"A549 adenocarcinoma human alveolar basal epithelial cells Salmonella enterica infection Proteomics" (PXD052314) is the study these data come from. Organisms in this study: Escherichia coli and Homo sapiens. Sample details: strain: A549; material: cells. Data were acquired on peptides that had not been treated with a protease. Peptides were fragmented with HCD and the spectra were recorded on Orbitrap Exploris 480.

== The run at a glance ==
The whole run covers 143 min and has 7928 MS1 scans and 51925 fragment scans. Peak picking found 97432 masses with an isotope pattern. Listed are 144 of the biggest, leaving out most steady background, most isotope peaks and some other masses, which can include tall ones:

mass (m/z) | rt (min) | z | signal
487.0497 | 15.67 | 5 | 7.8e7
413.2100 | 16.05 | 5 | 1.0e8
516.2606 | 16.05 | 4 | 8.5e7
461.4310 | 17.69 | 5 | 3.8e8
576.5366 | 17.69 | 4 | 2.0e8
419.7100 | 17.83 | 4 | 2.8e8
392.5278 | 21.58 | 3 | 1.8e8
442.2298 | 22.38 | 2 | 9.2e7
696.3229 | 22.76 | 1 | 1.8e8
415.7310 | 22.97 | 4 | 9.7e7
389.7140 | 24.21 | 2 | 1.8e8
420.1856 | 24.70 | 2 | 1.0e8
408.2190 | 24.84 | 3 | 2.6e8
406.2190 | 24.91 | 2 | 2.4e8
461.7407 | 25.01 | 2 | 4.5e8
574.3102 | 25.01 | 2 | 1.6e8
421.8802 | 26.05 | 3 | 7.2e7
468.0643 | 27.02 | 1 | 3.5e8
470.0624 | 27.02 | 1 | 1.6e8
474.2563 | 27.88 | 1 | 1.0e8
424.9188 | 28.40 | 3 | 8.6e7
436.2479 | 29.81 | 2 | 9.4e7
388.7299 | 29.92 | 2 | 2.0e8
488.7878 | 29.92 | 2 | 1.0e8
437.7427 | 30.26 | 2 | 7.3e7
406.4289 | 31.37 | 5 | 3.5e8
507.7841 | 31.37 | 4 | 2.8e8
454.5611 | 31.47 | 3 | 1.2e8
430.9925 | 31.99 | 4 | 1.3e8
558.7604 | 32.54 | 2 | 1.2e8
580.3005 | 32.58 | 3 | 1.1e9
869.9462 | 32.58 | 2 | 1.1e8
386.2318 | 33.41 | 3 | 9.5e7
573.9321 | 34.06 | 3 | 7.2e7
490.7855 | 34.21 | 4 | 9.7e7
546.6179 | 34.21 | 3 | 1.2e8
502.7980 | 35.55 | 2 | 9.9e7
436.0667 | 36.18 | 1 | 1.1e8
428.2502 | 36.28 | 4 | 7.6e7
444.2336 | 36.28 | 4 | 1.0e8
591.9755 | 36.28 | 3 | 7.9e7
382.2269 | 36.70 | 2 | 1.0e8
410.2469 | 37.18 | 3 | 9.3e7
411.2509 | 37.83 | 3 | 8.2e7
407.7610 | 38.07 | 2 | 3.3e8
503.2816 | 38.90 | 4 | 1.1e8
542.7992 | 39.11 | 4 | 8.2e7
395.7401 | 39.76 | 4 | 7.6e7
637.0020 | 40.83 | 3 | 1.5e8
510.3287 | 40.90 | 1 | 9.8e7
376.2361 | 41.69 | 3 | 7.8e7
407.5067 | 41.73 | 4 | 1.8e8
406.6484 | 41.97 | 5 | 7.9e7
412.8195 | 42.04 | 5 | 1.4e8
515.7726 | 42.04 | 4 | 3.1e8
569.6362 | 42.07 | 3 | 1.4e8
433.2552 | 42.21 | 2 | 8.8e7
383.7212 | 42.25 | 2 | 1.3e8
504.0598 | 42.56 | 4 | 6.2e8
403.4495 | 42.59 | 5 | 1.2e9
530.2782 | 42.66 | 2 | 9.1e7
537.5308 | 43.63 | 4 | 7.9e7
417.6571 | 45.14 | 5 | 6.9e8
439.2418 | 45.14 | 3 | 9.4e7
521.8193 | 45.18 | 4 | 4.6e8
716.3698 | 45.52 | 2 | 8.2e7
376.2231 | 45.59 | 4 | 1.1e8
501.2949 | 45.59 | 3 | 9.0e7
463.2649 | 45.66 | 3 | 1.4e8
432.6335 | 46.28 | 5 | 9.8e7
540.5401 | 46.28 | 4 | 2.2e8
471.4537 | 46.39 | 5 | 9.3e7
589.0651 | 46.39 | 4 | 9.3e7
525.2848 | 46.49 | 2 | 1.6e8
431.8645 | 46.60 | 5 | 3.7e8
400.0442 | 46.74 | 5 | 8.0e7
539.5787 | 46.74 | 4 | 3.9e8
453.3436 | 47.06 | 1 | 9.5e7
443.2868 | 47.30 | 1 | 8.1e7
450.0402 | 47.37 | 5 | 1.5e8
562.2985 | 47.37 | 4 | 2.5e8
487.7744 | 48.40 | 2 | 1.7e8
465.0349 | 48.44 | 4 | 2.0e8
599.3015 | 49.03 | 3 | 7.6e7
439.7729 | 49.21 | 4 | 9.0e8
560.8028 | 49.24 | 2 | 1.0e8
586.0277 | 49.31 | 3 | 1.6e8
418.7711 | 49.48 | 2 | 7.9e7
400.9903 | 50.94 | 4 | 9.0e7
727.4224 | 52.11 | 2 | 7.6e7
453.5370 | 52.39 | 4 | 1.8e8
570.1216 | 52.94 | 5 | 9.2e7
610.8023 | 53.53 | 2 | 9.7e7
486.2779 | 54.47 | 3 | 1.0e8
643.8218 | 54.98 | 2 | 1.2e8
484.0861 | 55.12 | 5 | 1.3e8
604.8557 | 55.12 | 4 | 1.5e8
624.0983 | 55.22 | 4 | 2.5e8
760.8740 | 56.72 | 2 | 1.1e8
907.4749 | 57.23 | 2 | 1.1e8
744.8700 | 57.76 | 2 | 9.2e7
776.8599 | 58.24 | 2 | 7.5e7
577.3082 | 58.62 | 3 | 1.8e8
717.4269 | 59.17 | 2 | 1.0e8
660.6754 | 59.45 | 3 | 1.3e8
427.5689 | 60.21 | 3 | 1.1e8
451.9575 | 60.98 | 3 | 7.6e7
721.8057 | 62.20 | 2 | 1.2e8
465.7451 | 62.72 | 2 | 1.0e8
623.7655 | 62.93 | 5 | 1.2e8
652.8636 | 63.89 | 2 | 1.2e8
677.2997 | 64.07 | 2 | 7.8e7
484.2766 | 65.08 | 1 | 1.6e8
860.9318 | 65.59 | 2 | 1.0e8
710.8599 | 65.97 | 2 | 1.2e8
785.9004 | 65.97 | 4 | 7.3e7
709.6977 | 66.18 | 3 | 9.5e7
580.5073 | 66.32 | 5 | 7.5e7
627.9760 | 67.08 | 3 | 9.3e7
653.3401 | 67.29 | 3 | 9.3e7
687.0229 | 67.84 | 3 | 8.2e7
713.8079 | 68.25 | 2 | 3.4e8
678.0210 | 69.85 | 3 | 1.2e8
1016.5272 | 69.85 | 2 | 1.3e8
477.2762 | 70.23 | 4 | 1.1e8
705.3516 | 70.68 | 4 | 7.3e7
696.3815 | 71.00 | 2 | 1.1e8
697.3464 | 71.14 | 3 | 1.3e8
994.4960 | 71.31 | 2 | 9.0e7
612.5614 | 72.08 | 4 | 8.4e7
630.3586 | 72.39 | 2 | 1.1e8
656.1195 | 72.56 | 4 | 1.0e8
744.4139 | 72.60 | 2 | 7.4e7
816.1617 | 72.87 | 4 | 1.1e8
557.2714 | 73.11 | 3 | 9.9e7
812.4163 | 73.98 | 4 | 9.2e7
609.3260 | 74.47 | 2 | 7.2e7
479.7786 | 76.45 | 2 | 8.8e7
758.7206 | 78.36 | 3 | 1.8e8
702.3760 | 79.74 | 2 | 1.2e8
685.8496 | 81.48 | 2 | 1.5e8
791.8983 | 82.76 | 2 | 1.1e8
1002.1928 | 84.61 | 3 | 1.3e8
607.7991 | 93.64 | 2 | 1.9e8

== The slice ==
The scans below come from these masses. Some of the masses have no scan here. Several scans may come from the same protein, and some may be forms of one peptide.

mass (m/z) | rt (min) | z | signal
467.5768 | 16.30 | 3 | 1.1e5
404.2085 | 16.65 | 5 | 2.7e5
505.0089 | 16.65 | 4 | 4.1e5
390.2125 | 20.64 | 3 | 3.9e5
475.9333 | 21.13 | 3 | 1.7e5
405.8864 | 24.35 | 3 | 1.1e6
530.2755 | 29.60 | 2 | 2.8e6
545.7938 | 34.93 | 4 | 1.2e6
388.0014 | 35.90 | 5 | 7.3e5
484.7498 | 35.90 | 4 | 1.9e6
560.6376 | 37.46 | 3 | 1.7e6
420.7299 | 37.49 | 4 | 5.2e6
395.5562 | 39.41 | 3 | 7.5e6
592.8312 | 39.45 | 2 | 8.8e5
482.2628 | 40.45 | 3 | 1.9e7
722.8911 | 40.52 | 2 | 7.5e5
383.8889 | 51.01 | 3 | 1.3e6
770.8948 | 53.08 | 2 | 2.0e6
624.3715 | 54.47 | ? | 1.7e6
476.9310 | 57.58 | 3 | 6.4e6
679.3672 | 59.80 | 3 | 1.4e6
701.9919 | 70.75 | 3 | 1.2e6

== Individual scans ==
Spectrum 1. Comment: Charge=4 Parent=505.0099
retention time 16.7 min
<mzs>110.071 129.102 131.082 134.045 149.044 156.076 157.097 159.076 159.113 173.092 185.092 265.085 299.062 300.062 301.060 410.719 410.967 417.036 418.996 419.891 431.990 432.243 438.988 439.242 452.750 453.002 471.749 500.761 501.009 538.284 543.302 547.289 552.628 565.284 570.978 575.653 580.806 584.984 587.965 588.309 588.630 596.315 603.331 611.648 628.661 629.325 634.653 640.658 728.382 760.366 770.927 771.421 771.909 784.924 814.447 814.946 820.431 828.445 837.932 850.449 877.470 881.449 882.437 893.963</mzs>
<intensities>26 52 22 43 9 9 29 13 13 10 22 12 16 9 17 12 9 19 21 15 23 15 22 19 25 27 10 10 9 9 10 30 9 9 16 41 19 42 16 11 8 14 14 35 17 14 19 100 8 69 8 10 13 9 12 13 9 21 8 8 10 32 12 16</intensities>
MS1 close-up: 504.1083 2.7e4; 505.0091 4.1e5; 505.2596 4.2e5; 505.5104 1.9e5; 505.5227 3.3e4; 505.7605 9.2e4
Peak labels: int SA-CO at 131.08 | y1 at 134.05 | a2 at 157.10 | int SA at 159.08 | b2 at 185.09 | y2 at 265.09 | b12(3+) at 419.89 | b10(2+) at 500.76 | b15(3+) at 547.29 | b11(2+) at 565.28 | b16(3+) at 584.98 | y15(3+) at 587.97 | y16(3+) at 611.65 | b17(3+) at 628.66 | b12(2+) at 629.33 | y17(3+) at 640.66 | y6 at 760.37 | b15(2+) at 820.43 | y14(2+) at 837.93 | y15(2+) at 881.45
Proposed peptides: {"PSASASRKSQEKPREIMD": "99%"}
Protein: Aspartate--tRNA ligase, cytoplasmic (DARS1, P14868)

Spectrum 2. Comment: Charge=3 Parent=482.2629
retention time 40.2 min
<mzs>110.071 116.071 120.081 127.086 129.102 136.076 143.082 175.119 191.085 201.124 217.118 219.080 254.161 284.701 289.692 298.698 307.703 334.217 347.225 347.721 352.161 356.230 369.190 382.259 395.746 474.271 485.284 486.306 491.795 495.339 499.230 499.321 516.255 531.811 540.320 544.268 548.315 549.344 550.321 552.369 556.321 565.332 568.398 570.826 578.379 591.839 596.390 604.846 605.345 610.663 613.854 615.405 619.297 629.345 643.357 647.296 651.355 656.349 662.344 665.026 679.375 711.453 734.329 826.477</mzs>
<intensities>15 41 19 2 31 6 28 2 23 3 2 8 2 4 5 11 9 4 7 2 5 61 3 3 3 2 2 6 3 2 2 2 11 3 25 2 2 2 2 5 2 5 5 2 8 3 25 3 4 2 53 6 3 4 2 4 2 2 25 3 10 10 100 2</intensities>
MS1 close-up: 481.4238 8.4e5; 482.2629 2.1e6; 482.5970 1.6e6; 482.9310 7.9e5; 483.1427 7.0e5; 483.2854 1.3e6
Peak labels: y1 at 116.07 | immonium F at 120.08 | a2 at 191.09 | y2 at 217.12 | b2 at 219.08 | int PR at 254.16 | y5-H2O(2+) at 298.70 | y5(2+) at 307.70 | y6-H2O(2+) at 347.23 | y6(2+) at 356.23 | int PRD at 369.19 | int PKR at 382.26 | y4 at 486.31 | y8(2+) at 491.80 | int PKRL at 495.34 | int FPRD at 516.26 | y9-NH3(2+) at 531.81 | y9(2+) at 540.32 | y5-H2O at 596.39 | y10-H2O(2+) at 604.85 | y10-NH3(2+) at 605.35 | y10(2+) at 613.85 | b5 at 619.30 | b11-H2O(2+) at 656.35 | y11(2+) at 679.38 | y6 at 711.45 | b6 at 734.33 | y7 at 826.48
Proposed peptides: {"SMFPRDPKRLTP": "99%"}
Protein: Aspartate--tRNA ligase, cytoplasmic (DARS1, P14868)

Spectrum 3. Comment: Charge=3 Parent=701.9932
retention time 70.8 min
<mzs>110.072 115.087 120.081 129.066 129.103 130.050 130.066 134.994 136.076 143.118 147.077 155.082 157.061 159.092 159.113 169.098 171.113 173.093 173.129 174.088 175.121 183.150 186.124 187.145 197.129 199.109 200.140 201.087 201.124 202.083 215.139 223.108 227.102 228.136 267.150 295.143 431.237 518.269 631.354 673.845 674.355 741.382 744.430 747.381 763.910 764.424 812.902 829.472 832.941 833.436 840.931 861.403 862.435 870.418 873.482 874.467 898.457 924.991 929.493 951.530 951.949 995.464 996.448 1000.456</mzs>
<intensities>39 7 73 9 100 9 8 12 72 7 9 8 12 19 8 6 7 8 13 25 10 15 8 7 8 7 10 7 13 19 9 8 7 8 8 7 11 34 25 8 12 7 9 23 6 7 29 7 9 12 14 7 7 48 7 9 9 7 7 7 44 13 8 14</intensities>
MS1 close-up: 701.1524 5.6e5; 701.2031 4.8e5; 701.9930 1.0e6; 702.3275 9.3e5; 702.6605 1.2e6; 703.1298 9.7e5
Peak labels: immonium F at 120.08 | int GA at 129.07 | immonium Y at 136.08 | int LS-CO at 173.13 | a2 at 174.09 | y1 at 175.12 | int LS at 201.12 | b2 at 202.08 | y4 at 431.24 | y5 at 518.27 | y6 at 631.35 | y12(2+) at 673.85 | y13(2+) at 747.38 | y14(2+) at 812.90 | y15-H2O(2+) at 861.40 | y15(2+) at 870.42 | y8 at 873.48 | y16(2+) at 951.95 | y17(2+) at 995.46
Proposed peptides: {"NSYDMFMRGEEILSGAQR": "99%"}
Protein: Aspartate--tRNA ligase, cytoplasmic (DARS1, P14868)

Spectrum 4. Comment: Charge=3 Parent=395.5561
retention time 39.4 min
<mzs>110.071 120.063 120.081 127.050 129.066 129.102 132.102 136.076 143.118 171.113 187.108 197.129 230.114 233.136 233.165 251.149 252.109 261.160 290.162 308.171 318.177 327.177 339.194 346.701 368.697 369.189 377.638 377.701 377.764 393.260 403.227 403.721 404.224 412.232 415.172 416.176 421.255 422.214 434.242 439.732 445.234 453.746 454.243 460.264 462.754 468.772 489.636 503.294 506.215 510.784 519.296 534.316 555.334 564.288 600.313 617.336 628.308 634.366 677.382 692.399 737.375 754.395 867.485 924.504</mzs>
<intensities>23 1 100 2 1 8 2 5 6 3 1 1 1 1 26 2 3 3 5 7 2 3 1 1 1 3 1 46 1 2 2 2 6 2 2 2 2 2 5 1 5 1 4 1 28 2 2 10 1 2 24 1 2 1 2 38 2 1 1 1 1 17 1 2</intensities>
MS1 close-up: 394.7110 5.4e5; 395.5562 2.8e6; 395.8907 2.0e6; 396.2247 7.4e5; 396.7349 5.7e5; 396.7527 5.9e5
Peak labels: immonium H at 110.07 | y1 at 120.06 | immonium F at 120.08 | int LG-CO at 143.12 | int LG at 171.11 | y2-H2O at 230.11 | a2 at 233.17 | int LH at 251.15 | int HN at 252.11 | b2 at 261.16 | int GLH at 308.17 | b3 at 318.18 | y6-H2O(2+) at 368.70 | y6-NH3(2+) at 369.19 | y6(2+) at 377.70 | y3 at 404.22 | int LGLH at 421.26 | int GLHN at 422.21 | y7(2+) at 434.24 | y8-H2O(2+) at 453.75 | y8-NH3(2+) at 454.24 | b8-H2O(2+) at 460.26 | y8(2+) at 462.75 | y4 at 503.29 | y9-NH3(2+) at 510.78 | y9(2+) at 519.30 | y5-NH3 at 600.31 | y5 at 617.34 | y6-NH3 at 737.38 | y6 at 754.40 | y7 at 867.49 | y8 at 924.50
Proposed peptides: {"FLGLHNVRQT": "99%"}
Protein: Aspartate--tRNA ligase, cytoplasmic (DARS1, P14868)

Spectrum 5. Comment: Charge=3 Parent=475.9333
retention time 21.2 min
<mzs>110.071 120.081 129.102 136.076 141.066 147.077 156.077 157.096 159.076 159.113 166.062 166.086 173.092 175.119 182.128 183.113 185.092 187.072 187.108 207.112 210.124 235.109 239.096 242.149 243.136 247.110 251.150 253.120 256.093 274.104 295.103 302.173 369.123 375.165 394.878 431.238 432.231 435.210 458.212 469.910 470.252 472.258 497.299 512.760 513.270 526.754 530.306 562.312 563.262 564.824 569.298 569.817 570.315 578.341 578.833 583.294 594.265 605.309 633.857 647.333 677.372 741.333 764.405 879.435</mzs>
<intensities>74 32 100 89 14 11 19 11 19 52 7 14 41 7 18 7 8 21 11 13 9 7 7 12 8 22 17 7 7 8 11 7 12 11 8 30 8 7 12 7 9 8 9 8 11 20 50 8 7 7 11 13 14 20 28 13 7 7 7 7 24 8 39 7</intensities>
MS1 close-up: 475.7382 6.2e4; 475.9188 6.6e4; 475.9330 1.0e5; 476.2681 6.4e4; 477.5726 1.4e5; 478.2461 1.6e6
Peak labels: none made
Proposed peptides: no peptide assigned

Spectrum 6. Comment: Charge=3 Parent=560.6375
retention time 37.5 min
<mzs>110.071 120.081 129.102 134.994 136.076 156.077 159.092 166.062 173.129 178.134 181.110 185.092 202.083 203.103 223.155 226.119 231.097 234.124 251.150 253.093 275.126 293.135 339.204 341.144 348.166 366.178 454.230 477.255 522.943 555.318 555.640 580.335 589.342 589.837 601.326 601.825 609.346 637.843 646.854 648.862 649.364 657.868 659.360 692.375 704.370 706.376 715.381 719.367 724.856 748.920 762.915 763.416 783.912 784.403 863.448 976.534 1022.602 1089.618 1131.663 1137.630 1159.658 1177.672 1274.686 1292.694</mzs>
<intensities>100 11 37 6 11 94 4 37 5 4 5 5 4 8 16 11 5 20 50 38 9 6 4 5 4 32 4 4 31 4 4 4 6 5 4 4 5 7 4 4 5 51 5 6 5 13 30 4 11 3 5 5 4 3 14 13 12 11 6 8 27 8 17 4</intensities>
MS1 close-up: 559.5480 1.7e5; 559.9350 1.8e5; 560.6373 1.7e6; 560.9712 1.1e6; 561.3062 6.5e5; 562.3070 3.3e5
Peak labels: immonium H at 110.07 | y1 at 156.08 | int TE-CO at 203.10 | a2 at 223.16 | int PQ at 226.12 | int TE at 231.10 | b2 at 251.15 | int HD at 253.09 | y2-H2O at 275.13 | y2 at 293.14 | int PQL at 339.20 | int DPQ at 341.14 | b3-H2O at 348.17 | b3 at 366.18 | int DPQL at 454.23 | y4 at 477.26 | y13(3+) at 522.94 | y10(2+) at 609.35 | b11(2+) at 637.84 | y11-H2O(2+) at 648.86 | y11-H2O(2+) M+1 at 649.36 | y11(2+) at 657.87 | b6 at 704.37 | y12-H2O(2+) at 706.38 | y12(2+) at 715.38 | b13(2+) at 762.92 | b13(2+) M+1 at 763.42 | y13(2+) at 783.91 | y7 at 863.45 | y8 at 976.53 | y9 at 1089.62 | b11 at 1274.69
Proposed peptides: {"IHDPQLLTERALHH": "99%"}
Protein: Aspartate--tRNA ligase, cytoplasmic (DARS1, P14868)

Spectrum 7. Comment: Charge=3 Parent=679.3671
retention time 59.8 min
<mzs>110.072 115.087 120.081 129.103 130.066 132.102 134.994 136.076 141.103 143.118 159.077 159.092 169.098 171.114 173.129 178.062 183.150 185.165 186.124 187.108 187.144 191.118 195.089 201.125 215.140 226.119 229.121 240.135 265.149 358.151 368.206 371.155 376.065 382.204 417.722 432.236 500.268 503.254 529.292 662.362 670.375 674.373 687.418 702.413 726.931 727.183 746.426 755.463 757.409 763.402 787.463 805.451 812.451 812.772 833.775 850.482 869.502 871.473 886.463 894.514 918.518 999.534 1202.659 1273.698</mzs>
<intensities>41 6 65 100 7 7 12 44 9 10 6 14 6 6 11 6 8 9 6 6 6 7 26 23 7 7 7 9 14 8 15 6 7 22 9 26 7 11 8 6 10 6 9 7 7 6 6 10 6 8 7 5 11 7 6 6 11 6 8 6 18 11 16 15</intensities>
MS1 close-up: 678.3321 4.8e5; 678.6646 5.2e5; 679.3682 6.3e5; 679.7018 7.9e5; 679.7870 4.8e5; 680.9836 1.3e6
Peak labels: immonium H at 110.07 | immonium F at 120.08 | y1 at 132.10 | int GAP at 226.12 | b5(2+) at 265.15 | b7(2+) at 382.20 | b8(2+) at 417.72 | b4 at 432.24 | b11(2+) at 503.25 | b5 at 529.29 | b7 at 763.40 | y8 at 918.52 | y12 at 1202.66 | y13 at 1273.70
Proposed peptides: {"RFGAPPHAGGGIGLERVTML": "90%"}
Protein: Aspartate--tRNA ligase, cytoplasmic (DARS1, P14868)

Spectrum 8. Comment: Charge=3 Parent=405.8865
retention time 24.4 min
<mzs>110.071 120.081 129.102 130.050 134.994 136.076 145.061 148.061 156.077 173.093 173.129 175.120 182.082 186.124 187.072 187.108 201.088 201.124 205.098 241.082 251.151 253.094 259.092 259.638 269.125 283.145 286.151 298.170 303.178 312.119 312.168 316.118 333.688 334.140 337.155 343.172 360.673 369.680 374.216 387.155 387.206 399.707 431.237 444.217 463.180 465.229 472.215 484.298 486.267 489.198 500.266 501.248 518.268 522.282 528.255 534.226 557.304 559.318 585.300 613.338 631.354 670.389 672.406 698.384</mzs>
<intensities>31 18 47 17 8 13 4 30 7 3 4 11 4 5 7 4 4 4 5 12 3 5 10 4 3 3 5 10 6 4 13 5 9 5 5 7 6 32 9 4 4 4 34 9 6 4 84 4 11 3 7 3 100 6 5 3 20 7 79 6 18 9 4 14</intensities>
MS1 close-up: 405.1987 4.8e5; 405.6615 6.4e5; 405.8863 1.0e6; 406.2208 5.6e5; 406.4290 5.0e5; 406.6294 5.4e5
Against scan 3, the neutral mass is about 888.32 Da lighter. Recurring here: that scan's y1, y4, y5 and y6.
Peak labels: int SG at 145.06 | int LS-CO at 173.13 | y1 at 175.12 | int GE at 187.07 | int LS at 201.12 | int EE-H2O at 241.08 | int EE at 259.09 | y5(2+) at 259.64 | y2-NH3 at 286.15 | y2 at 303.18 | b3 at 343.17 | y3 at 374.22 | y4 at 431.24 | b4 at 472.22 | y5 at 518.27 | a5 at 557.30 | b5 at 585.30 | y6-H2O at 613.34 | y6 at 631.35 | a6 at 670.39 | b6 at 698.38
Proposed peptides: {"RGEEILSGAQR": "99%"}
Protein: Aspartate--tRNA ligase, cytoplasmic (DARS1, P14868)

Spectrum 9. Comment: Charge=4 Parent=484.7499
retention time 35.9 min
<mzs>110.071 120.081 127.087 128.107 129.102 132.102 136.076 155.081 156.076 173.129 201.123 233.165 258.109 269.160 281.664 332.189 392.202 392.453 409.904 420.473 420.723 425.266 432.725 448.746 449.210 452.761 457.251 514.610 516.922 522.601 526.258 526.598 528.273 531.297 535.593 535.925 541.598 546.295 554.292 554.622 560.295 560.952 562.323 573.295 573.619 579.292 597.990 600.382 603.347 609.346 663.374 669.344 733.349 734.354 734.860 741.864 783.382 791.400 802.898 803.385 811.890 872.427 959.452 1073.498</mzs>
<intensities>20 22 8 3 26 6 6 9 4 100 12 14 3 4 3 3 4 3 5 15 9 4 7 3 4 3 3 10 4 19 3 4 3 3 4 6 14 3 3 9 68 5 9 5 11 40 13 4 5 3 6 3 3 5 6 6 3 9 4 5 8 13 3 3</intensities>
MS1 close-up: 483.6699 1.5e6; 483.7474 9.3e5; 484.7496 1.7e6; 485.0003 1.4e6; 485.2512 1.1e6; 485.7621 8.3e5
Peak labels: immonium H at 110.07 | immonium F at 120.08 | int GP-CO at 127.09 | y1 at 132.10 | int GP at 155.08 | a2 at 173.13 | b2 at 201.12 | y2 at 269.16 | y4(2+) at 281.66 | y5(2+) at 332.19 | y3 at 425.27 | y7(2+) at 432.73 | y14(3+) at 560.30 | y4 at 562.32 | y15(3+) at 579.29 | y5 at 663.37 | y12-NH3(2+) at 733.35 | y12(2+) at 741.86 | y13(2+) at 791.40
Proposed peptides: {"SIGPVFRAEDSNTHRHL": "99%"}
Protein: Aspartate--tRNA ligase, cytoplasmic (DARS1, P14868)

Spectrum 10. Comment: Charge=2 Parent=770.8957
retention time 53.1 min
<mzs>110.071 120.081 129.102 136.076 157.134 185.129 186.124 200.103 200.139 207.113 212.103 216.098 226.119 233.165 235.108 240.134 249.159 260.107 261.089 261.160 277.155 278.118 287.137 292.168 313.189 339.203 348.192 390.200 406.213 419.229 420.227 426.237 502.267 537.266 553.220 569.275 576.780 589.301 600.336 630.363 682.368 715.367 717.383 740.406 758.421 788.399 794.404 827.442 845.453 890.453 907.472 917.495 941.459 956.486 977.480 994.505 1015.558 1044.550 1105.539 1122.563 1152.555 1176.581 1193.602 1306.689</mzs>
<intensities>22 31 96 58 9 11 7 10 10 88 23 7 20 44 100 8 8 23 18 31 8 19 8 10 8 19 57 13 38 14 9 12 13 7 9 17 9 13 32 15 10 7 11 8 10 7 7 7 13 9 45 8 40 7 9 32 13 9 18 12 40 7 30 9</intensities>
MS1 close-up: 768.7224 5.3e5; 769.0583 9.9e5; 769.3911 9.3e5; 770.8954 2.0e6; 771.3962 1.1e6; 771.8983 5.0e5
Peak labels: immonium Y at 136.08 | int LA-CO at 157.13 | int LA at 185.13 | int AQ at 200.10 | a2 at 207.11 | int QS at 216.10 | int PQ at 226.12 | b2 at 235.11 | int YL-CO at 249.16 | y2-H2O at 260.11 | y2-NH3 at 261.09 | int YL at 277.16 | y2 at 278.12 | int AQS at 287.14 | int YK at 292.17 | int LAQ at 313.19 | int PQL at 339.20 | b3 at 348.19 | y3 at 406.21 | b4 at 419.23 | int YKQ at 420.23 | int SPQL at 426.24 | int PQLY at 502.27 | y4 at 569.28 | int PQLYK at 630.36 | int PQLYKQ at 758.42 | y7-NH3 at 890.45 | y7 at 907.47 | y8-NH3 at 977.48 | y8 at 994.51 | y9-NH3 at 1105.54 | y9 at 1122.56 | y10-NH3 at 1176.58 | y10 at 1193.60 | y11 at 1306.69
Proposed peptides: {"AYLAQSPQLYKQM": "99%"}
Protein: Aspartate--tRNA ligase, cytoplasmic (DARS1, P14868)

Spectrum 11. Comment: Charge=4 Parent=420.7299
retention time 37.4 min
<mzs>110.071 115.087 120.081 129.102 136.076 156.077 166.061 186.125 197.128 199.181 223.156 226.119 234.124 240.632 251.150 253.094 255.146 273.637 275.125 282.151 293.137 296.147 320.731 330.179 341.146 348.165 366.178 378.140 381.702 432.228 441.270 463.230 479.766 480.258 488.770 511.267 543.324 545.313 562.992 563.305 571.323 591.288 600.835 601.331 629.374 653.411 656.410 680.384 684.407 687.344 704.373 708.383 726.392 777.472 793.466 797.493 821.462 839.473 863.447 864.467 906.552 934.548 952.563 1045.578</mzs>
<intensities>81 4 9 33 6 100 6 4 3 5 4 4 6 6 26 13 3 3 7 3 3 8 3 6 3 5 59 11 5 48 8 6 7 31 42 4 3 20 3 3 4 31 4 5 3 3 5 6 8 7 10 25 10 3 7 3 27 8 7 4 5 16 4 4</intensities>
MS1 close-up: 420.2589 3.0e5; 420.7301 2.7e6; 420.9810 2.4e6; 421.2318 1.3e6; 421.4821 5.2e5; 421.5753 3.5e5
The same neutral mass as scan 6, in a different charge state and at about the same time. Shared peaks include that scan's b2, b3, b6, y1, y2 and y7.
Peak labels: immonium H at 110.07 | y3(3+) at 136.08 | y1 at 156.08 | a2 at 223.16 | int PQ at 226.12 | b2 at 251.15 | int HD at 253.09 | y2-H2O at 275.13 | y2 at 293.14 | b5(2+) at 296.15 | int DPQ at 341.15 | b3-H2O at 348.17 | b3 at 366.18 | y6(2+) at 381.70 | y7(2+) at 432.23 | b4 at 463.23 | y8-H2O(2+) at 479.77 | y8-NH3(2+) at 480.26 | y8(2+) at 488.77 | y9(2+) at 545.31 | b5 at 591.29 | b6-NH3 at 687.34 | b6 at 704.37 | y7 at 863.45
Proposed peptides: {"IHDPQLLTERALHH": "99%"}
Protein: Aspartate--tRNA ligase, cytoplasmic (DARS1, P14868)

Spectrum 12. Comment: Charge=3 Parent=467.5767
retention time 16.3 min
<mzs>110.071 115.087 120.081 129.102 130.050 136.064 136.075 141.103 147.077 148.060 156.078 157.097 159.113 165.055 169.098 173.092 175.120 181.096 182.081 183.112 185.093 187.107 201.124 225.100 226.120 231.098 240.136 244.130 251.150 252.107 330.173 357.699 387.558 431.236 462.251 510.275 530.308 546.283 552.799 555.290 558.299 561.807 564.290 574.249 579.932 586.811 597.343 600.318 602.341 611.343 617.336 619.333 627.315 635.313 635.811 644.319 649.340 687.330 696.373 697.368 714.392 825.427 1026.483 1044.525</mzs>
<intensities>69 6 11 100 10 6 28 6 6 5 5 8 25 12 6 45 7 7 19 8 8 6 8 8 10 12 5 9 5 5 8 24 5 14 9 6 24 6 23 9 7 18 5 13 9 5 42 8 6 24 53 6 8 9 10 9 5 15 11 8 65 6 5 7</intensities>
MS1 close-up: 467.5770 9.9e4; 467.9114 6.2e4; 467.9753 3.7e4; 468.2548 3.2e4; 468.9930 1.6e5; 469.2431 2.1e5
Peak labels: y1-NH3 at 130.05 | y1 at 147.08 | a2 at 201.12 | y6(2+) at 357.70 | y3 at 431.24 | y4 at 530.31 | b10-NH3(2+) at 555.29 | b5 at 558.30 | y10(2+) at 586.81 | y5-NH3 at 600.32 | y5 at 617.34 | y11-H2O(2+) at 635.31 | y11-NH3(2+) at 635.81 | y11(2+) at 644.32 | b6 at 687.33 | y6-H2O at 696.37 | y6-NH3 at 697.37 | y6 at 714.39 | y7-H2O at 825.43 | y9-H2O at 1026.48 | y9 at 1044.53
Proposed peptides: {"LDKSNEPSVRQQ": "99%"}
Protein: Protein arginine methyltransferase NDUFAF7, mitochondrial (NDUFAF7, Q7L592)

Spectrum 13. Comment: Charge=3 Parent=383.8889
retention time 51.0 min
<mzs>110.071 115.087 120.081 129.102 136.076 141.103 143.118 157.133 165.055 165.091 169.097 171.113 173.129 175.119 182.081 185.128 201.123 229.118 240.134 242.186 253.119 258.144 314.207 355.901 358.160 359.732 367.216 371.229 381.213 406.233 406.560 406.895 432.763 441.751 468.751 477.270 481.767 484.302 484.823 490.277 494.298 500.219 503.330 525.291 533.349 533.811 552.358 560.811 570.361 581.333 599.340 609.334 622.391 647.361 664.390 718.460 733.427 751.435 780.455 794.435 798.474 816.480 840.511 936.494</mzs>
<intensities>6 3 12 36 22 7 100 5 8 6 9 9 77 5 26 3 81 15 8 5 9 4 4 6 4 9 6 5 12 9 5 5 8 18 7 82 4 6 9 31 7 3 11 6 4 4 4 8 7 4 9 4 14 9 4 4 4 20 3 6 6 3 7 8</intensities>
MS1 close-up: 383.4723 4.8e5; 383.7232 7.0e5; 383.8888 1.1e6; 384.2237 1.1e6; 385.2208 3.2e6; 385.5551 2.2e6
Peak labels: immonium Y at 136.08 | a2 at 143.12 | b2 at 171.11 | y1 at 182.08 | int ID at 229.12 | int KI at 242.19 | y2 at 253.12 | a3 at 258.14 | int DLE at 358.16 | y6-H2O(2+) at 367.22 | int LEK at 371.23 | y3 at 381.21 | y7(2+) at 432.76 | y4-NH3 at 477.27 | y8-NH3(2+) at 481.77 | y8(2+) at 490.28 | y4 at 494.30 | y5 at 622.39 | y6-H2O at 733.43 | y6 at 751.44
Proposed peptides: {"GIDLEKIKAY": "99%"}
Protein: Aspartate--tRNA ligase, cytoplasmic (DARS1, P14868)
Probably co-isolated: SLLPALCDSKIRSK (4+), giving b2 at 201.12 | b3 at 314.21 | y4 at 503.33 | y6 at 718.46 | y8 at 936.49

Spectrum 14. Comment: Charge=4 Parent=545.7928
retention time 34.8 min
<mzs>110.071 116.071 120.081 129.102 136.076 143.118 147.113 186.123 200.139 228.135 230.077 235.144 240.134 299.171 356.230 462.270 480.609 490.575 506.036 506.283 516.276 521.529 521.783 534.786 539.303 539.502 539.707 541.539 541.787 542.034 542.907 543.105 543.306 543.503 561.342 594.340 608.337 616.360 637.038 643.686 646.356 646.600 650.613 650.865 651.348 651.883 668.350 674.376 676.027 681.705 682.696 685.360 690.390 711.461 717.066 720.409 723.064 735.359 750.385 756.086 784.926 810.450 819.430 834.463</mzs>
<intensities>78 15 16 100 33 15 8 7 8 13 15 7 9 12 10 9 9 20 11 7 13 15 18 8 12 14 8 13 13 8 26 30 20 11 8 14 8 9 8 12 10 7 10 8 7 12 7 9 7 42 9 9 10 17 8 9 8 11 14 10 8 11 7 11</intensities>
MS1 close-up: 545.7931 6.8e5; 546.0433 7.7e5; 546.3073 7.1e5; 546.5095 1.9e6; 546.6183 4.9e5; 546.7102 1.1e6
Peak labels: immonium H at 110.07 | y1 at 116.07 | immonium F at 120.08 | y4-NH3(2+) at 235.14 | y6(2+) at 356.23 | b12(3+) at 490.58 | p-NH3(4+) at 541.54 | p-NH3(4+) M+1 at 541.79 | p-NH3(4+) M+2 at 542.03 | int PRDPK at 594.34 | y16(3+) at 643.69 | y17(3+) at 681.71 | b12(2+) at 735.36
Proposed peptides: {"HNVRQTSMFPRDPKRLTP": "60%"}
Protein: Aspartate--tRNA ligase, cytoplasmic (DARS1, P14868), if the peptide is right

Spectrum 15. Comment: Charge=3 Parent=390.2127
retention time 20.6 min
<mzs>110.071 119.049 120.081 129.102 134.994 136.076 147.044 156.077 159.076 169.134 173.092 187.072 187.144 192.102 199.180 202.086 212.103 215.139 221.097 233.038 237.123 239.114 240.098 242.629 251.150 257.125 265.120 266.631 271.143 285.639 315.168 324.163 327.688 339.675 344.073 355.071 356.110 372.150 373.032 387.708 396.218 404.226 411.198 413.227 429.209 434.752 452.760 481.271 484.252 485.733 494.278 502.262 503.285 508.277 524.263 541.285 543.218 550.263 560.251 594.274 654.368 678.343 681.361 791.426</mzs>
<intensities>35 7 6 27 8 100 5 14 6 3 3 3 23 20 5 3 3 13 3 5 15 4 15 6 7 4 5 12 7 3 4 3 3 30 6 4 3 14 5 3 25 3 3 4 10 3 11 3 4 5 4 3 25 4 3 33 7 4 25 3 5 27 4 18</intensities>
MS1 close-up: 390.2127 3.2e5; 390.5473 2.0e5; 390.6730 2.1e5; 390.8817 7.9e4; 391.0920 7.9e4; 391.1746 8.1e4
Peak labels: immonium H at 110.07 | immonium Y at 136.08 | y1 at 156.08 | int TI-CO at 187.14 | int TI at 215.14 | a2 at 237.12 | y2-H2O at 239.11 | int LH at 251.15 | y2 at 257.13 | b2 at 265.12 | y4(2+) at 271.14 | y5(2+) at 339.68 | y6-NH3(2+) at 387.71 | y6(2+) at 396.22 | y3 at 413.23 | y7(2+) at 452.76 | y8-H2O(2+) at 494.28 | y8(2+) at 503.29 | y4-NH3 at 524.26 | y4 at 541.29 | y5 at 678.34 | y6 at 791.43
Proposed peptides: {"YTILHQRTH": "99%"}
Protein: DNA polymerase epsilon subunit 2 (POLE2, P56282)

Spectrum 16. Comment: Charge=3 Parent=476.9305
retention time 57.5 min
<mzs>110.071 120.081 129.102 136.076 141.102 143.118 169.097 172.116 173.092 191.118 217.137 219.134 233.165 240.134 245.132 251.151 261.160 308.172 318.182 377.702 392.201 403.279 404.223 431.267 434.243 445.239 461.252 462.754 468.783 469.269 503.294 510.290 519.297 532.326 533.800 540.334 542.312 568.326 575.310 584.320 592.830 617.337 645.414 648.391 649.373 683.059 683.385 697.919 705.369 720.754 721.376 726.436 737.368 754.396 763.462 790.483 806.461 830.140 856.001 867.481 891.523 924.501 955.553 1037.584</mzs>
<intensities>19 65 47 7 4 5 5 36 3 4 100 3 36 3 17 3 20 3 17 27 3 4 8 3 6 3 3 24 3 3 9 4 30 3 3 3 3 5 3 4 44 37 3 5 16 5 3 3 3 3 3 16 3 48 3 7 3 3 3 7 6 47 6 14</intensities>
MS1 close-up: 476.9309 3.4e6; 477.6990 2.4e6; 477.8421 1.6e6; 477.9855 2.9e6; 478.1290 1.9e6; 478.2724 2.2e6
Compared with scan 4, the neutral mass is about 244.12 Da heavier. Shared peaks include that scan's y5, y6, y6(2+), y7, y7(2+), y8, y8(2+) and y9(2+).
Peak labels: immonium H at 110.07 | immonium F at 120.08 | a2 at 217.14 | int LF-CO at 233.17 | b2 at 245.13 | int LH at 251.15 | int LF at 261.16 | int GLH at 308.17 | int FLG at 318.18 | y6(2+) at 377.70 | b3 at 392.20 | y3 at 404.22 | int LFLG at 431.27 | y7(2+) at 434.24 | y8(2+) at 462.75 | y4 at 503.29 | y9-H2O(2+) at 510.29 | y9(2+) at 519.30 | y10-NH3(2+) at 584.32 | y10(2+) at 592.83 | y5 at 617.34 | y11(2+) at 649.37 | y6-NH3 at 737.37 | y6 at 754.40 | y7 at 867.48 | y8 at 924.50 | y9 at 1037.58
Proposed peptides: {"MLFLGLHNVRQT": "99%"}
Protein: Aspartate--tRNA ligase, cytoplasmic (DARS1, P14868)

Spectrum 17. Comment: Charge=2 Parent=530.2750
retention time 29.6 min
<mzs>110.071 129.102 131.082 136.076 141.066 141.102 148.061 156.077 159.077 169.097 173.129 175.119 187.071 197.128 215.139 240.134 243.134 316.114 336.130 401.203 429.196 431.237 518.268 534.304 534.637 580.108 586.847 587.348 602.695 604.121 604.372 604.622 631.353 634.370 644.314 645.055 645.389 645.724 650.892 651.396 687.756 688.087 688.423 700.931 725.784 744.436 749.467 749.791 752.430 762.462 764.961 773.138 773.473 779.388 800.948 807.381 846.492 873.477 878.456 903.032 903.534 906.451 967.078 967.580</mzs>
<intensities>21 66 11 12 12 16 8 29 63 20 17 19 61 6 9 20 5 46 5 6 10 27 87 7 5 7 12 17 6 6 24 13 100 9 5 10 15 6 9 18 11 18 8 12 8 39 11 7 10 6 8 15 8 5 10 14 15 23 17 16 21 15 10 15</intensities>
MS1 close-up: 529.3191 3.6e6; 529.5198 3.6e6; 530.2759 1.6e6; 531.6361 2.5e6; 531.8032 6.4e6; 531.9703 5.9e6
Relative to scan 8, this peptide measures about 156.10 Da lighter. The peaks in common include that scan's y1, y4, y5 and y6. Moved by the same mass: scan 8's b3 to 187.07 (b2 here), b4 to 316.11 (b3 here), b5 to 429.20 (b4 here).
Peak labels: a2 at 159.08 | y1 at 175.12 | b2 at 187.07 | int EI-CO at 215.14 | int EI at 243.13 | b3 at 316.11 | a4 at 401.20 | b4 at 429.20 | y4 at 431.24 | y5 at 518.27 | y6 at 631.35 | y7 at 744.44 | y8 at 873.48
Proposed peptides: {"GEEILSGAQR": "98%"}
Protein: Aspartate--tRNA ligase, cytoplasmic (DARS1, P14868)

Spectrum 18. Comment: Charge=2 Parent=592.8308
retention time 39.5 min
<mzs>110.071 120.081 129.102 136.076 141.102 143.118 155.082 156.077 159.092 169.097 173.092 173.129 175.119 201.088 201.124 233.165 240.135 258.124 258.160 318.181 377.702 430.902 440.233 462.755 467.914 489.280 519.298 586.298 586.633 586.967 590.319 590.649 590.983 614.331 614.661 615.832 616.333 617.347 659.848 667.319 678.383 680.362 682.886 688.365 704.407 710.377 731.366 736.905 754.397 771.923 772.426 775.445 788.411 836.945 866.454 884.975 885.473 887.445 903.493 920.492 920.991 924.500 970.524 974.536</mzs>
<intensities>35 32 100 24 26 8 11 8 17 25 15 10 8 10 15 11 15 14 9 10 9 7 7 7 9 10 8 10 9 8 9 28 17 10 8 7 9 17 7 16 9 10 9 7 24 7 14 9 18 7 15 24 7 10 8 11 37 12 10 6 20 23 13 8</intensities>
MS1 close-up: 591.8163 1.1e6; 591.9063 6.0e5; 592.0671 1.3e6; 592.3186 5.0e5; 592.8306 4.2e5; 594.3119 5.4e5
The same neutral mass as scan 4, at another charge and at about the same time. The peaks in common include scan 4's b3, y6, y6(2+), y8, y8(2+) and y9(2+).
Peak labels: immonium H at 110.07 | immonium F at 120.08 | a2 at 233.17 | b3 at 318.18 | y6(2+) at 377.70 | y8(2+) at 462.76 | y9(2+) at 519.30 | y6 at 754.40 | y8 at 924.50
Proposed peptides: {"FLGLHNVRQT": "99%"}
Protein: Aspartate--tRNA ligase, cytoplasmic (DARS1, P14868)

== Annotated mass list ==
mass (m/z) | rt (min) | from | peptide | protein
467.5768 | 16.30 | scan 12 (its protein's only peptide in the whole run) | LDKSNEPSVRQQ | NDUFAF7 (rests on one peptide)
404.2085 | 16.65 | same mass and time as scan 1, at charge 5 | PSASASRKSQEKPREIMD | DARS1
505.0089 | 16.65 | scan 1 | PSASASRKSQEKPREIMD | DARS1
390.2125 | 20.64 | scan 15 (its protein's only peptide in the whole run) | YTILHQRTH | POLE2 (rests on one peptide)
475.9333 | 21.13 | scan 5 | unknown | -
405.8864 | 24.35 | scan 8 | RGEEILSGAQR | DARS1
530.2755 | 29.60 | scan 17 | GEEILSGAQR | DARS1
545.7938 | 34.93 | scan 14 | HNVRQTSMFPRDPKRLTP (uncertain) | DARS1, if the peptide is right
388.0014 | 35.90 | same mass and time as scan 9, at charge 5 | SIGPVFRAEDSNTHRHL | DARS1
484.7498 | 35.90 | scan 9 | SIGPVFRAEDSNTHRHL | DARS1
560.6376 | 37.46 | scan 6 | IHDPQLLTERALHH | DARS1
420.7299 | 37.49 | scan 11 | IHDPQLLTERALHH | DARS1
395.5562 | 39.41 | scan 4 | FLGLHNVRQT | DARS1
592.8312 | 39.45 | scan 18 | FLGLHNVRQT | DARS1
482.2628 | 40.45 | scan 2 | SMFPRDPKRLTP | DARS1
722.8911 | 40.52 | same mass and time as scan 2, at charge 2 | SMFPRDPKRLTP | DARS1
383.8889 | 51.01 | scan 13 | GIDLEKIKAY | DARS1
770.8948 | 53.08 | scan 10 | AYLAQSPQLYKQM | DARS1
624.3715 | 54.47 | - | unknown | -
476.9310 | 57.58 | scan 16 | MLFLGLHNVRQT | DARS1
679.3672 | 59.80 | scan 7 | RFGAPPHAGGGIGLERVTML | DARS1
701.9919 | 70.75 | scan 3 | NSYDMFMRGEEILSGAQR | DARS1

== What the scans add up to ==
- Scans 1, 2, 3, 4, 6, 7, 8, 9, 10, 11, 13, 16, 17 and 18: 12 peptides of Aspartate--tRNA ligase, cytoplasmic (DARS1, P14868). These scans cover residues 2-19, 244-256, 267-283, 414-455 and 460-501 of its 501 residues. Scan 14 may belong here too.